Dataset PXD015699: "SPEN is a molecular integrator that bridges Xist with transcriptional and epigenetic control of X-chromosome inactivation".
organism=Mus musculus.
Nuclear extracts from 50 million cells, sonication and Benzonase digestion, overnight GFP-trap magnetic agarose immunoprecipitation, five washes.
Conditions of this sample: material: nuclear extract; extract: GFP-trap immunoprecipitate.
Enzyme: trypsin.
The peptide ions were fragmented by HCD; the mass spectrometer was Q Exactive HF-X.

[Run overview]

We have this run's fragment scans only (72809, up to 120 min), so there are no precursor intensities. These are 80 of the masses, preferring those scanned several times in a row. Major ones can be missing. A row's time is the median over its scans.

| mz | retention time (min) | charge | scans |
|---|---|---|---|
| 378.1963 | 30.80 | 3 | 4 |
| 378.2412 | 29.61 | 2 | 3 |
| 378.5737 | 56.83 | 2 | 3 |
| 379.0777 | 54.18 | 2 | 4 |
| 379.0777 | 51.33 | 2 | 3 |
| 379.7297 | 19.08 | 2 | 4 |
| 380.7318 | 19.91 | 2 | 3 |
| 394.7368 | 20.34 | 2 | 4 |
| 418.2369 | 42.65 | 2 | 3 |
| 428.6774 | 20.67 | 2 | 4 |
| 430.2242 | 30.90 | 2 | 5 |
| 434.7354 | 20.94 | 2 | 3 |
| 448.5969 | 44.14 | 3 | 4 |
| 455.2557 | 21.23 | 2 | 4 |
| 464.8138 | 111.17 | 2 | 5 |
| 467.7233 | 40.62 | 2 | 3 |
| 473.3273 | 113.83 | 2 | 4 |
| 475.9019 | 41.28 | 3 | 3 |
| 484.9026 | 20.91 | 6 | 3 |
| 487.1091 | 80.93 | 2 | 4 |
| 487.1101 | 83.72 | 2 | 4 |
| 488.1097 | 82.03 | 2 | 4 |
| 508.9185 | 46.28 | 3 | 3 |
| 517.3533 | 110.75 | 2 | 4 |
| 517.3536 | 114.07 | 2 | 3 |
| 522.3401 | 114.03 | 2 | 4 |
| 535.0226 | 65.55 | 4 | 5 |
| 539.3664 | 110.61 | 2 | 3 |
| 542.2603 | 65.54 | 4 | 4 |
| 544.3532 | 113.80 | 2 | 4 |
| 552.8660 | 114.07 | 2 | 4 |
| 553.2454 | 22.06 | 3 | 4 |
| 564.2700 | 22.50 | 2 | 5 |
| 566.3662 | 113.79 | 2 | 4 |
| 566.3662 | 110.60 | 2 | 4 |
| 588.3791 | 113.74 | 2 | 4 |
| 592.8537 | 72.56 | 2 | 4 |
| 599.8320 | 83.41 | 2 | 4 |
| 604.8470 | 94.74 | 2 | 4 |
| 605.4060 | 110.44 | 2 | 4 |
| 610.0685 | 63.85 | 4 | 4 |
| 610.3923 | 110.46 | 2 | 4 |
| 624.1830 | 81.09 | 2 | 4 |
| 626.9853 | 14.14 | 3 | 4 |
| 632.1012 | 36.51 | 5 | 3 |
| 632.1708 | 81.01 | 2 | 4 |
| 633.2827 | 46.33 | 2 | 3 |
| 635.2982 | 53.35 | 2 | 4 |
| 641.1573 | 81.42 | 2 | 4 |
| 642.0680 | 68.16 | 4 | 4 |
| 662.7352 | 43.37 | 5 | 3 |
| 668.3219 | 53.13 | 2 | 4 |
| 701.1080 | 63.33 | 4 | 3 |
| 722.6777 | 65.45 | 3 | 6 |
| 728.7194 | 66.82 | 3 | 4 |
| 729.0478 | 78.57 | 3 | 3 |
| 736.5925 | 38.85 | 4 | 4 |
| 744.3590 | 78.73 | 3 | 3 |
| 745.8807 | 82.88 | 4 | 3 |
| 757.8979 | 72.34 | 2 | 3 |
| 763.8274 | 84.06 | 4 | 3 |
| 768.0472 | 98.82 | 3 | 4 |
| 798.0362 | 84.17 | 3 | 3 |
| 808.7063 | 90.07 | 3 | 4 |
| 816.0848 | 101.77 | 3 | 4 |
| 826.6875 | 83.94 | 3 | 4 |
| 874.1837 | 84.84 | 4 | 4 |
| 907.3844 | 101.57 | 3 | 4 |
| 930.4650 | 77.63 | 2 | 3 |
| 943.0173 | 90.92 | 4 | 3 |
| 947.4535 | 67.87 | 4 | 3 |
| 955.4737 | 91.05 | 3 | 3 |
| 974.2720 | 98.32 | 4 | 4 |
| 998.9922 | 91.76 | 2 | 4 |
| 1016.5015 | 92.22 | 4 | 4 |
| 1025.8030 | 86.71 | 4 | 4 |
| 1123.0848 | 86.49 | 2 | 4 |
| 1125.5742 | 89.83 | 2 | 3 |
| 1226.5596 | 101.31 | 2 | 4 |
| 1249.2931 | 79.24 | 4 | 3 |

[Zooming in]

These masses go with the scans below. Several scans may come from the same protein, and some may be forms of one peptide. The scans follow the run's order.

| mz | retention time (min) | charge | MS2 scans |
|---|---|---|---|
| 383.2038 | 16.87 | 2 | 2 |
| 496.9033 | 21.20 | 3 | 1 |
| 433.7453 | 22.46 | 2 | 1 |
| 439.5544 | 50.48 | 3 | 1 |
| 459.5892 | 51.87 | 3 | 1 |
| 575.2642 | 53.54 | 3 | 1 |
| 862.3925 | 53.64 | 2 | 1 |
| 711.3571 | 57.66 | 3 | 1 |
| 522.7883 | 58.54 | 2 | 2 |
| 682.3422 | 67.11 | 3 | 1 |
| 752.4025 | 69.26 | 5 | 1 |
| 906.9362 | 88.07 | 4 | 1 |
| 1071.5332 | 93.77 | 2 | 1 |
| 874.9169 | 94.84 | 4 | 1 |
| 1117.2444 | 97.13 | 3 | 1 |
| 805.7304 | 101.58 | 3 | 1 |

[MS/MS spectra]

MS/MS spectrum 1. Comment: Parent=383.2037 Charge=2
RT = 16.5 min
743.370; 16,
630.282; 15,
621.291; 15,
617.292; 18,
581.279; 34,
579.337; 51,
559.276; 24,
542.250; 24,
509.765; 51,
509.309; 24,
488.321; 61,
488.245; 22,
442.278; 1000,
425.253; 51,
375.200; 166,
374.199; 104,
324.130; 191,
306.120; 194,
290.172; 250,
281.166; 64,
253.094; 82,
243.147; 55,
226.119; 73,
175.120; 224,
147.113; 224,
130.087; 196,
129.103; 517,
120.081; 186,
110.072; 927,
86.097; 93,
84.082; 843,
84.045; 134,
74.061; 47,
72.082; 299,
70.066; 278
Best hit: ADHPAVR (confidence 80%); else other (confidence 20%)
Source protein: CGG triplet repeat-binding protein 1 (Cggbp1, Q8BHG9), if the peptide is right
Interpreted peaks: 70.066 [Imm-P] | 72.082 [Imm-V] | 110.072 [Imm-H] | 175.120 [y1] | 253.094 [int(DH)] | 290.172 [y5²⁺] | 306.120 [b3-H2O] | 324.130 [b3] | 374.199 [prec-H2O²⁺] | 425.253 [y4-NH3] | 442.278 [y4] | 579.337 [y5]

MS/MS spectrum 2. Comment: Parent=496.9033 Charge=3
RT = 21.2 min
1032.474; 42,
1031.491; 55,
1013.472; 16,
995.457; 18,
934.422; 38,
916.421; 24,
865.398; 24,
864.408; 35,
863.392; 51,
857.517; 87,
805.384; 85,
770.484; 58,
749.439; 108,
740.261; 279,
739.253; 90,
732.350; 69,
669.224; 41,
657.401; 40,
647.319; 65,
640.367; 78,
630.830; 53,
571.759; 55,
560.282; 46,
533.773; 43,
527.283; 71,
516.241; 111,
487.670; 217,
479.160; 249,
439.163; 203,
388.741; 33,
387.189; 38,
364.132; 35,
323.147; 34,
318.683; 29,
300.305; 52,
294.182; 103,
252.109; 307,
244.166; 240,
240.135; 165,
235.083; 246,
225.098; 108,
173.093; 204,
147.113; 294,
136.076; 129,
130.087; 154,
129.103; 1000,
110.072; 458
Best hit: AEKEPEGTSHEFK (confidence 99%)
Source protein: Metal-response element-binding transcription factor 2 (Mtf2, Q02395)
Interpreted peaks: 110.072 [Imm-H] | 129.103 [y1-H2O] | 130.087 [y1-NH3] | 147.113 [y1] | 173.093 [a2] | 294.182 [y2] | 387.189 [int(EKE)] | 516.241 [y9²⁺] | 560.282 [y4] | 571.759 [y10-H2O²⁺] | 647.319 [y5] | 805.384 [y7] | 916.421 [y8-H2O] | 934.422 [y8] | 1013.472 [y9-H2O] | 1031.491 [y9]

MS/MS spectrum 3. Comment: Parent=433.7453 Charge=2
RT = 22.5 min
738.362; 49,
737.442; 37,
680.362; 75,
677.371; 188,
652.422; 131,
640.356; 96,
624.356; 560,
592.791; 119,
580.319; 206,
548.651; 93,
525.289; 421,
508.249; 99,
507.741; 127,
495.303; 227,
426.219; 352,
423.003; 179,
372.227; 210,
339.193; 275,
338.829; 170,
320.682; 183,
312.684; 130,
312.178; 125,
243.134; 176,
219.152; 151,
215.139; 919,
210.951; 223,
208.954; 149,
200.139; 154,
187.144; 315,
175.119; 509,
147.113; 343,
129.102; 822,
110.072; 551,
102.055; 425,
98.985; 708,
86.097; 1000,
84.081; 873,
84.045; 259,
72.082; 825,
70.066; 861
Best hit: EIVVNHR (confidence 99%)
Source protein: L-threonine 3-dehydrogenase, mitochondrial (Tdh, Q8K3F7)
Interpreted peaks: 72.082 [Imm-V] | 84.045 [Imm-E-H2O] | 86.097 [Imm-L/I] | 102.055 [a1] | 110.072 [Imm-H] | 175.119 [y1] | 215.139 [a2] | 243.134 [b2] | 312.178 [y2] | 312.684 [y5²⁺] | 426.219 [y3] | 525.289 [y4] | 624.356 [y5] | 737.442 [y6]

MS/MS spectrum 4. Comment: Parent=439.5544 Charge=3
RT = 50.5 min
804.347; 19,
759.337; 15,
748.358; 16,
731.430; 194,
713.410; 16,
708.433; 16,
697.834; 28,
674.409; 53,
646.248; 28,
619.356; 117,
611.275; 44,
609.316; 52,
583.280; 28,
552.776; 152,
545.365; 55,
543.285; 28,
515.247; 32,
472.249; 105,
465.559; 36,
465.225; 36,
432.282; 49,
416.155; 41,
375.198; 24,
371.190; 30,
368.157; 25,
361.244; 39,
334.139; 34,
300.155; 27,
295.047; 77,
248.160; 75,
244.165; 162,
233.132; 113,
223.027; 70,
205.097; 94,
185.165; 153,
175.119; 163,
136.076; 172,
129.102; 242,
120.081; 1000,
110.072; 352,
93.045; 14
Best hit: ATLEVMEAPAER (confidence 90%)
Source protein: L-threonine 3-dehydrogenase, mitochondrial (Tdh, Q8K3F7)
Interpreted peaks: 175.119 [y1] | 375.198 [y3] | 472.249 [y4] | 543.285 [y5]
Likely interfering peptide: FGELALTK, 2+, precursor 439.75. Ions: 205.097 [b2] | 248.160 [y2] | 334.139 [b3] | 361.244 [y3] | 432.282 [y4] | 545.365 [y5] | 674.409 [y6] | 731.430 [y7]

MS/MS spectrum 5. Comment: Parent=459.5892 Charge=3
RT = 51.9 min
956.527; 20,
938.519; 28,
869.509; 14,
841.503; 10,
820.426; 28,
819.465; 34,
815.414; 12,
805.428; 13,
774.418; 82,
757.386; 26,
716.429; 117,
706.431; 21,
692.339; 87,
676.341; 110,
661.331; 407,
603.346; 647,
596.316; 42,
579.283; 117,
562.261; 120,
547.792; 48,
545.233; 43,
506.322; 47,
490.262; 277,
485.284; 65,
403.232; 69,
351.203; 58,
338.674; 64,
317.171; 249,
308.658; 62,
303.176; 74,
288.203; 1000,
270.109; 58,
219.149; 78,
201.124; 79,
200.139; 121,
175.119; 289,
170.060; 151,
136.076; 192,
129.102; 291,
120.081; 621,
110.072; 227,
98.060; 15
Best hit: FGKDNVILSDIR (confidence 99%)
Source protein: L-threonine 3-dehydrogenase, mitochondrial (Tdh, Q8K3F7)
Interpreted peaks: 120.081 [Imm-F] | 175.119 [y1] | 201.124 [int(LS)] | 288.203 [y2] | 403.232 [y3] | 490.262 [y4] | 545.233 [b5-NH3] | 562.261 [b5] | 603.346 [y5] | 661.331 [b6] | 716.429 [y6] | 757.386 [b7-NH3] | 774.418 [b7] | 956.527 [b9-H2O]

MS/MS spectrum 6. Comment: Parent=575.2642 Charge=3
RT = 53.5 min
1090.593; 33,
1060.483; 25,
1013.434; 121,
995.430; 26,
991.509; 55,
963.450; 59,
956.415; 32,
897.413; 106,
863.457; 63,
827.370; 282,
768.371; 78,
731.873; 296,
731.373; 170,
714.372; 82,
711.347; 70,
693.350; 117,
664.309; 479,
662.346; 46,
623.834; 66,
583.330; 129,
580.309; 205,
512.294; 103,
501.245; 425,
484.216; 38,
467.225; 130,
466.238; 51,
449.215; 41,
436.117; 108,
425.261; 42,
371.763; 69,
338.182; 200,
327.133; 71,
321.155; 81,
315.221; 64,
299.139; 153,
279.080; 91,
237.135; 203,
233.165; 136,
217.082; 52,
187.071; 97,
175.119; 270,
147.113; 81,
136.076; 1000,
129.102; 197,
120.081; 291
Best hit: VHTELMGEYYYYR (confidence 99%)
Source protein: L-threonine 3-dehydrogenase, mitochondrial (Tdh, Q8K3F7)
Interpreted peaks: 136.076 [Imm-Y] | 175.119 [y1] | 187.071 [int(GE)] | 237.135 [b2] | 299.139 [int(YY-CO)] | 321.155 [y2-NH3] | 327.133 [int(YY)] | 338.182 [b3] | 467.225 [b4] | 484.216 [y3-NH3] | 501.245 [y3] | 580.309 [b5] | 664.309 [y4] | 711.347 [b6] | 768.371 [b7] | 827.370 [y5] | 897.413 [b8] | 956.415 [y6] | 995.430 [y7-H2O] | 1013.434 [y7] | 1060.483 [b9]

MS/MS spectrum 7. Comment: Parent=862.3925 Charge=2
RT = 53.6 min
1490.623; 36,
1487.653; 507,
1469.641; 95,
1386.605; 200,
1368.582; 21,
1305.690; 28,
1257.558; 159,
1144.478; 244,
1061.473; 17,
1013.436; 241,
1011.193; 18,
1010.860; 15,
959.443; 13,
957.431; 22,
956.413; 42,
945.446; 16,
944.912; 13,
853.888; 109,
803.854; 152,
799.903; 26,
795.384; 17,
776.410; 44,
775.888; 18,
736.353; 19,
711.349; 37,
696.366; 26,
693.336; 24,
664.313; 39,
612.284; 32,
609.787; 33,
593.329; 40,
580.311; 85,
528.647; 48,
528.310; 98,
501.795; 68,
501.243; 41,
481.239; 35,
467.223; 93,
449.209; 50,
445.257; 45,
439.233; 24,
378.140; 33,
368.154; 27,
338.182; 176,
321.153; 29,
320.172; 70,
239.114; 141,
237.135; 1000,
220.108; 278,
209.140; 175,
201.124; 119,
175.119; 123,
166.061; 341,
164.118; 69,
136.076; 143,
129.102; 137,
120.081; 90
Same neutral mass as scan 6, in a different charge state and at about the same time. Recurring here: scan 6's b4, b5, b6, y1, y3, y4, y6 and y7.
Best hit: VHTELMGEYYYYR (confidence 99%)
Source protein: L-threonine 3-dehydrogenase, mitochondrial (Tdh, Q8K3F7)
Interpreted peaks: 136.076 [Imm-Y] | 175.119 [y1] | 209.140 [a2] | 237.135 [b2] | 239.114 [int(HT)] | 320.172 [b3-H2O] | 321.153 [y2-NH3] | 338.182 [b3] | 368.154 [int(HTE)] | 439.233 [a4] | 449.209 [b8²⁺] | 467.223 [b4] | 481.239 [int(HTEL)] | 501.243 [y3] | 580.311 [b5] | 664.313 [y4] | 693.336 [b6-H2O] | 711.349 [b6] | 803.854 [y12-H2O²⁺] | 853.888 [prec-NH3²⁺] | 956.413 [y6] | 1013.436 [y7] | 1144.478 [y8] | 1257.558 [y9] | 1368.582 [b11-H2O] | 1386.605 [b11] | 1469.641 [y11-H2O] | 1487.653 [y11]

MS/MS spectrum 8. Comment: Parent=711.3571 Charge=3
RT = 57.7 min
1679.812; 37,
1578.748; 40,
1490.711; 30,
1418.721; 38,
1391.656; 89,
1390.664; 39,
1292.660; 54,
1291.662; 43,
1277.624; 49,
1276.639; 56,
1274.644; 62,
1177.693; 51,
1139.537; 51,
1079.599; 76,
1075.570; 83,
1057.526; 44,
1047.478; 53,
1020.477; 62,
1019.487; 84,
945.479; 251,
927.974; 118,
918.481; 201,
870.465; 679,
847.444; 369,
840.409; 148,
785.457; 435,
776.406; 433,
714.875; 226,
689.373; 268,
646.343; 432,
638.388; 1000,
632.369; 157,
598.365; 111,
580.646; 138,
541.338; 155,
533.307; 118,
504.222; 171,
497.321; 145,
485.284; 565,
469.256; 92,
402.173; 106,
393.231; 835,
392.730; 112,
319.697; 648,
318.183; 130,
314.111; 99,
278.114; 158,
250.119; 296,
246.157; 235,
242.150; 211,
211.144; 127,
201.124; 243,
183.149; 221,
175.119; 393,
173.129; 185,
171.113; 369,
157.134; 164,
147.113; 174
Best hit: NYDPTLHPFEVPREYVR (confidence 90%)
Source protein: DDB1- and CUL4-associated factor 13 (Dcaf13, Q6PAC3)
Interpreted peaks: 175.119 [y1] | 250.119 [a2] | 278.114 [b2] | 580.646 [y14³⁺] | 646.343 [y10²⁺] | 714.875 [y11²⁺] | 870.465 [y14²⁺] | 927.974 [y15²⁺] | 1274.644 [y10-NH3]

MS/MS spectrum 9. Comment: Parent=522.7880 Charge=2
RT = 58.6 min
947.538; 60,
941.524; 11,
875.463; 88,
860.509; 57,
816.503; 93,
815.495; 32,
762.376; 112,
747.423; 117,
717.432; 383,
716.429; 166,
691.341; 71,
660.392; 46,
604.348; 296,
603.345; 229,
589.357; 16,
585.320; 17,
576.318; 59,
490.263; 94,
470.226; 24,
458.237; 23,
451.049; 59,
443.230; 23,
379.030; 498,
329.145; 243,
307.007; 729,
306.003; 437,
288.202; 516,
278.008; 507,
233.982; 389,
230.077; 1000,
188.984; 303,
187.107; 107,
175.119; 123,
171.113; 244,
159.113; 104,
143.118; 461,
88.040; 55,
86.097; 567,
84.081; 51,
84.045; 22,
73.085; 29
Against scan 5, this peptide measures about 332.18 Da lighter. Shared peaks include that scan's y1, y2, y4, y5 and y6. Shifted by that mass: that scan's b5 to 230.077 (b2 here), b6 to 329.145 (b3 here).
Best hit: DNVILSDIR (confidence 99%)
Source protein: L-threonine 3-dehydrogenase, mitochondrial (Tdh, Q8K3F7)
Interpreted peaks: 86.097 [Imm-L/I] | 88.040 [a1] | 175.119 [y1] | 230.077 [b2] | 288.202 [y2] | 329.145 [b3] | 490.263 [y4] | 603.345 [y5] | 716.429 [y6] | 815.495 [y7]

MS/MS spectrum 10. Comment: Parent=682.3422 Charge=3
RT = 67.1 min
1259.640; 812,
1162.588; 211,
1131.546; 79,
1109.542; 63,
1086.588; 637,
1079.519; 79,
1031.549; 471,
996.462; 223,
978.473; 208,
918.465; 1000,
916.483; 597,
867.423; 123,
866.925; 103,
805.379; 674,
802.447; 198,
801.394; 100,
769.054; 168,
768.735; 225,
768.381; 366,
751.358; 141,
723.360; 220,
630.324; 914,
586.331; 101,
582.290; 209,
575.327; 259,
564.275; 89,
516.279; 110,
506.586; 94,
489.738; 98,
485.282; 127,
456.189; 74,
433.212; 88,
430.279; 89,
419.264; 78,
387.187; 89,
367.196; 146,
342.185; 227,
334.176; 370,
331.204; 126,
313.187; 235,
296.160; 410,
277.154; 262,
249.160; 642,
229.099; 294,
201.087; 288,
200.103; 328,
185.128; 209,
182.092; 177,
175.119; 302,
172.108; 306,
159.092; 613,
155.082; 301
Best hit: QAIAESWPMILDDSNARK (confidence 99%)
Source protein: L-threonine 3-dehydrogenase, mitochondrial (Tdh, Q8K3F7)
Interpreted peaks: 159.092 [Imm-W] | 172.108 [a2] | 182.092 [b2-H2O] | 185.128 [int(AI)] | 200.103 [b2] | 201.087 [int(AE)] | 229.099 [int(PM)] | 296.160 [b3-NH3] | 313.187 [b3] | 342.185 [int(PMI)] | 367.196 [b4-NH3] | 516.279 [y9²⁺] | 575.327 [y5] | 582.290 [b6-H2O] | 630.324 [y11²⁺] | 723.360 [y12²⁺] | 805.379 [y7] | 866.925 [y15²⁺] | 867.423 [y15²⁺ iso1] | 918.465 [y8] | 996.462 [b9-H2O] | 1031.549 [y9] | 1109.542 [b10-H2O] | 1162.588 [y10] | 1259.640 [y11]
Likely interfering peptide: YLGINSDGLVVGR, 2+, precursor 681.87. Ions: 175.119 [y1] | 277.154 [b2] | 334.176 [b3] | 430.279 [y4] | 802.447 [y8] | 916.483 [y9] | 1086.588 [y11]

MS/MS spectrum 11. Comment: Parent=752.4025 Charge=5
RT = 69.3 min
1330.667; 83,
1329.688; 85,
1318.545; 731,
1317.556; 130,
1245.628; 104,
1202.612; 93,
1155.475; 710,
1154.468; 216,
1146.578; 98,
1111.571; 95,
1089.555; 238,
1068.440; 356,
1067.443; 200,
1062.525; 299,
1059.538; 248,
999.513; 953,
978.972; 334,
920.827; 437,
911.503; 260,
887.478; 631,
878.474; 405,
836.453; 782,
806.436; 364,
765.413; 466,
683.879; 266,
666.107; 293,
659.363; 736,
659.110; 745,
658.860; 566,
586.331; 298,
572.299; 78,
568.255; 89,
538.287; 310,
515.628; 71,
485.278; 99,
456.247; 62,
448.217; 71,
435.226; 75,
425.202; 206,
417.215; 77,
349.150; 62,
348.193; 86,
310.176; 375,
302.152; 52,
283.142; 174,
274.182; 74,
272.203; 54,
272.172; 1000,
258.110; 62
Best hit: FGKDNVILSDIRKPPAHVFHSGPFVYANILDYK (confidence 90%)
Source protein: L-threonine 3-dehydrogenase, mitochondrial (Tdh, Q8K3F7)
Interpreted peaks: 310.176 [y2] | 349.150 [int(YAN)] | 425.202 [y3] | 448.217 [b4] | 456.247 [int(NILD)] | 538.287 [y4] | 765.413 [y6] | 836.453 [y7] | 887.478 [b24³⁺] | 999.513 [y8] | 1089.555 [b10]

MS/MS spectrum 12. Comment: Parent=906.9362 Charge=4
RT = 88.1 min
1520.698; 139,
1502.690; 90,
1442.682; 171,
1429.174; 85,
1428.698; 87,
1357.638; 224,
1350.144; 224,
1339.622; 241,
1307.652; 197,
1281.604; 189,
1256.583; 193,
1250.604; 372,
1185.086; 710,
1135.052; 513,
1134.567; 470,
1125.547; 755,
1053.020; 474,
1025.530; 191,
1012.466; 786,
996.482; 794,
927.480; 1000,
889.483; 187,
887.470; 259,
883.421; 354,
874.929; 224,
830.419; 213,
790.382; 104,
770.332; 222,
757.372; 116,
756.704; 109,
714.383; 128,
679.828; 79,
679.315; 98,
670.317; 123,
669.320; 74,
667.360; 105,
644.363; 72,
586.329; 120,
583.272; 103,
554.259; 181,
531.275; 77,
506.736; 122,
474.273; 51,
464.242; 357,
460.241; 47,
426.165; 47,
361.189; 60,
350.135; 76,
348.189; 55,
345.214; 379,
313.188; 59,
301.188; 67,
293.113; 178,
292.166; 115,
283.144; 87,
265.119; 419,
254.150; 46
Best hit: KYFDSELELMTYINENWDRLHPGELADTPK (confidence 99%)
Source protein: Metal-response element-binding transcription factor 2 (Mtf2, Q02395)
Interpreted peaks: 265.119 [int(TY)] | 292.166 [b2] | 345.214 [y3] | 350.135 [int(FDS)] | 426.165 [int(YFD)] | 460.241 [y4] | 464.242 [y9²⁺] | 506.736 [b8²⁺] | 531.275 [y5] | 554.259 [b4] | 583.272 [int(PGELAD)] | 644.363 [y6] | 667.360 [y12²⁺] | 670.317 [b11-H2O²⁺] | 679.315 [b11²⁺] | 756.704 [y19³⁺] | 770.332 [b6] | 790.382 [y20³⁺] | 830.419 [y8] | 874.929 [y15²⁺] | 883.421 [b7] | 927.480 [y9] | 996.482 [y17²⁺] | 1012.466 [b8] | 1053.020 [y18²⁺] | 1125.547 [b9] | 1134.567 [y19²⁺] | 1185.086 [y20²⁺] | 1250.604 [y21²⁺] | 1256.583 [b10] | 1339.622 [b11-H2O] | 1357.638 [b11] | 1502.690 [b12-H2O] | 1520.698 [b12]

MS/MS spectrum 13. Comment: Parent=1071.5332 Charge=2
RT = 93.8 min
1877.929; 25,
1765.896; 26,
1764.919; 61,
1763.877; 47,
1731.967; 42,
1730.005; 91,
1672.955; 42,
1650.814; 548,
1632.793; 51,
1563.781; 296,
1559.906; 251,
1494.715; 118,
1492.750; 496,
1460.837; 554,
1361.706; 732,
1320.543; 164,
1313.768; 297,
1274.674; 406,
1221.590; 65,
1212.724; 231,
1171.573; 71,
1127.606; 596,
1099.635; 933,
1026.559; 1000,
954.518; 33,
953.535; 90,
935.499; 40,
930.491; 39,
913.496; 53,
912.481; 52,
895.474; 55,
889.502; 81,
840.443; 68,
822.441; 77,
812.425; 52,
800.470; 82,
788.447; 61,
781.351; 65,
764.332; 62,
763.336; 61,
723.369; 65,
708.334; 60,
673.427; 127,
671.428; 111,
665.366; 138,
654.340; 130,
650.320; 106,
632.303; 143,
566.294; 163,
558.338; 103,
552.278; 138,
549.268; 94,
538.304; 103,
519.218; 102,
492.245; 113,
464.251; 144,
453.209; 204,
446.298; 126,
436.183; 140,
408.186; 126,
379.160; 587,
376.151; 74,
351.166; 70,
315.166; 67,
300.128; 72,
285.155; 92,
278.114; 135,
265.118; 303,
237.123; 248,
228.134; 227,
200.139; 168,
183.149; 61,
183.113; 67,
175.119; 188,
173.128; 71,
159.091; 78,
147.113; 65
Best hit: TYNISAMSFTPEELAQALR (confidence 99%)
Source protein: L-threonine 3-dehydrogenase, mitochondrial (Tdh, Q8K3F7)
Interpreted peaks: 175.119 [y1] | 237.123 [a2] | 265.118 [b2] | 278.114 [int(YN)] | 315.166 [int(NIS)] | 351.166 [a3] | 379.160 [b3] | 464.251 [a4] | 492.245 [b4] | 558.338 [y5] | 632.303 [b6-H2O] | 650.320 [b6] | 671.428 [y6] | 763.336 [b7-H2O] | 764.332 [b7-NH3] | 781.351 [b7] | 800.470 [y7] | 912.481 [y8-NH3] | 1026.559 [y9] | 1127.606 [y10] | 1274.674 [y11] | 1361.706 [y12] | 1492.750 [y13] | 1563.781 [y14] | 1632.793 [y15-H2O] | 1650.814 [y15] | 1877.929 [y17]
Likely interfering peptide: LNGQGLVFTLPLTDQVSVIK, 2+, precursor 1071.61. Ions: 147.113 [y1] | 228.134 [b2] | 285.155 [b3] | 446.298 [y4] | 673.427 [y6] | 788.447 [y7] | 889.502 [y8] | 1099.635 [y10] | 1212.724 [y11] | 1313.768 [y12] | 1460.837 [y13] | 1559.906 [y14] | 1730.005 [y16]

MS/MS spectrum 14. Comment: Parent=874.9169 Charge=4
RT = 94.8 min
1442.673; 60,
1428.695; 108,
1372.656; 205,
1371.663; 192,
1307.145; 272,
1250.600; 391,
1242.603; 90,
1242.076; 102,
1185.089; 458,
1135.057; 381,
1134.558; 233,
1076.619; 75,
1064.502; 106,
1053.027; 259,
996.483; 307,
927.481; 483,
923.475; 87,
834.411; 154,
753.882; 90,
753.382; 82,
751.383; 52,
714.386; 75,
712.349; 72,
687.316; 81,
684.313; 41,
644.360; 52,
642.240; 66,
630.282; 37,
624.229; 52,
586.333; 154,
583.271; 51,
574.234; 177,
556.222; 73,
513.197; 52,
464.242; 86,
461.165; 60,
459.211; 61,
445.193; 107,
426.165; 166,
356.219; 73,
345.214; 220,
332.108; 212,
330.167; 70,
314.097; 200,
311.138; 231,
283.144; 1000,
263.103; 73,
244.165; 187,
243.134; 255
Compared with scan 12, this peptide measures about 128.08 Da lighter. The peaks in common include scan 12's y6, y9, y9²⁺, y17²⁺, y18²⁺, y19²⁺, y20²⁺ and y21²⁺. Shifted by that mass: scan 12's b6 to 642.240 (b5 here).
Best hit: YFDSELELMTYINENWDRLHPGELADTPK (confidence 99%)
Source protein: Metal-response element-binding transcription factor 2 (Mtf2, Q02395)
Interpreted peaks: 243.134 [int(EL)] | 244.165 [y2] | 263.103 [int(FD)] | 283.144 [a2] | 311.138 [b2] | 314.097 [int(DSE-H2O)] | 330.167 [int(SEL)] | 332.108 [int(DSE)] | 345.214 [y3] | 356.219 [int(LEL)] | 426.165 [b3] | 445.193 [int(DSEL)] | 459.211 [int(SELE)] | 464.242 [y9²⁺] | 513.197 [b4] | 583.271 [int(PGELAD)] | 624.229 [b5-H2O] | 642.240 [b5] | 644.360 [y6] | 927.481 [y9] | 996.483 [y17²⁺] | 1053.027 [y18²⁺] | 1134.558 [y19²⁺] | 1135.057 [y19²⁺ iso1] | 1185.089 [y20²⁺] | 1242.076 [y21-NH3²⁺] | 1250.600 [y21²⁺] | 1307.145 [y22²⁺] | 1371.663 [y23²⁺]

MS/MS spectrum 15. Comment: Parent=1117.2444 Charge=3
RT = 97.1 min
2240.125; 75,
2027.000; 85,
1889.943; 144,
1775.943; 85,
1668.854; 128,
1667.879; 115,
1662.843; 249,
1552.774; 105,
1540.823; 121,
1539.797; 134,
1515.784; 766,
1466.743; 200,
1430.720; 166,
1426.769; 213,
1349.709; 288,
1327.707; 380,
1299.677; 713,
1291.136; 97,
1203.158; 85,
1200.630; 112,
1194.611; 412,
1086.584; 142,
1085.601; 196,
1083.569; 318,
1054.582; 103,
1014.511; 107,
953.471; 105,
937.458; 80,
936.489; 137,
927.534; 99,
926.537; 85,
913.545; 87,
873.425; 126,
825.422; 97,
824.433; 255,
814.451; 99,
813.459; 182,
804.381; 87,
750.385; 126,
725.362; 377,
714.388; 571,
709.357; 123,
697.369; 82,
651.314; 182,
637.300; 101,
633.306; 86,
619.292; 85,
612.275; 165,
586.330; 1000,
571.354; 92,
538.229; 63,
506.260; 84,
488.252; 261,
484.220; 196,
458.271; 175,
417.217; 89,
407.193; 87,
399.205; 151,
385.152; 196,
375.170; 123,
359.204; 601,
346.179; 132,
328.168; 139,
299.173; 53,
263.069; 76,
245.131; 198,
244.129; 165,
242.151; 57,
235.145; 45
Best hit: no reliable match

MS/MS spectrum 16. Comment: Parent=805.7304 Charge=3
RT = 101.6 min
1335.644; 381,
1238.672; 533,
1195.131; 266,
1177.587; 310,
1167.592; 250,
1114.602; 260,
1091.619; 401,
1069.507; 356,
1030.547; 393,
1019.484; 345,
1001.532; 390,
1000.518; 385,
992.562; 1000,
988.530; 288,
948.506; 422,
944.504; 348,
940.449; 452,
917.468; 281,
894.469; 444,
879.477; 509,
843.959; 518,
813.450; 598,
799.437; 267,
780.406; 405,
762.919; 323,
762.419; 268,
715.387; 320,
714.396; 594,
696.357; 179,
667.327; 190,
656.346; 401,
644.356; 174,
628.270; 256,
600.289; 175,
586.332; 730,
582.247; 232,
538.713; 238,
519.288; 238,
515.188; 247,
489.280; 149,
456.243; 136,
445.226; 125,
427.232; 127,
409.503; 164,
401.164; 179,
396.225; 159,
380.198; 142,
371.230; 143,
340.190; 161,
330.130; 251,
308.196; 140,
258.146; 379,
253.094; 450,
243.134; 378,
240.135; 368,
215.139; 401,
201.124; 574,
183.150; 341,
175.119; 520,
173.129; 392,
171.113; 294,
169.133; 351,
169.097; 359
Best hit: HDFDLPELVATM(ox)LNFHGVSTR (confidence 90%)
Source protein: L-threonine 3-dehydrogenase, mitochondrial (Tdh, Q8K3F7)
Interpreted peaks: 175.119 [y1] | 253.094 [b2] | 515.188 [b4] | 519.288 [y5] | 628.270 [b5] | 656.346 [y6] | 894.469 [y16²⁺] | 917.468 [y8] | 940.449 [b16-NH3²⁺] | 1030.547 [y9] | 1177.587 [y10]

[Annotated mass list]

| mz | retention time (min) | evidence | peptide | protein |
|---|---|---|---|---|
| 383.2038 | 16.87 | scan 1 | ADHPAVR (uncertain) | Cggbp1, if the peptide is right |
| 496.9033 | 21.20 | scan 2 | AEKEPEGTSHEFK | Mtf2 |
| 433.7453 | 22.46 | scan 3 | EIVVNHR | Tdh |
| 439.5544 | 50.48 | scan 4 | ATLEVMEAPAER | Tdh |
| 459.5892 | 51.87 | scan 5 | FGKDNVILSDIR | Tdh |
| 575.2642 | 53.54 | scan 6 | VHTELMGEYYYYR | Tdh |
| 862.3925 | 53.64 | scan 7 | VHTELMGEYYYYR | Tdh |
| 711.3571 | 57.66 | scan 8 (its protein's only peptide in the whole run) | NYDPTLHPFEVPREYVR | Dcaf13 (rests on one peptide) |
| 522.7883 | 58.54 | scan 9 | DNVILSDIR | Tdh |
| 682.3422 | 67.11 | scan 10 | QAIAESWPMILDDSNARK | Tdh |
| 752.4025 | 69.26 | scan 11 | FGKDNVILSDIRKPPAHVFHSGPFVYANILDYK | Tdh |
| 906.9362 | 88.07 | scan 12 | KYFDSELELMTYINENWDRLHPGELADTPK | Mtf2 |
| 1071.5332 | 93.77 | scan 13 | TYNISAMSFTPEELAQALR | Tdh |
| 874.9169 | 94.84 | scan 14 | YFDSELELMTYINENWDRLHPGELADTPK | Mtf2 |
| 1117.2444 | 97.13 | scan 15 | no label | - |
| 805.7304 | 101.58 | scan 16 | HDFDLPELVATM(ox)LNFHGVSTR | Tdh |

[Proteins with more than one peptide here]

- Scans 2, 12 and 14: 3 peptides of Metal-response element-binding transcription factor 2 (Mtf2, Q02395). These scans cover residues 284-313 and 361-373 of its 593 residues.
- Scans 3, 4, 5, 6, 7, 9, 10, 11, 13 and 16: 9 peptides of L-threonine 3-dehydrogenase, mitochondrial (Tdh, Q8K3F7). These scans cover residues 79-111, 115-121, 200-212, 274-285, 290-308, 325-342 and 348-368 of its 373 residues.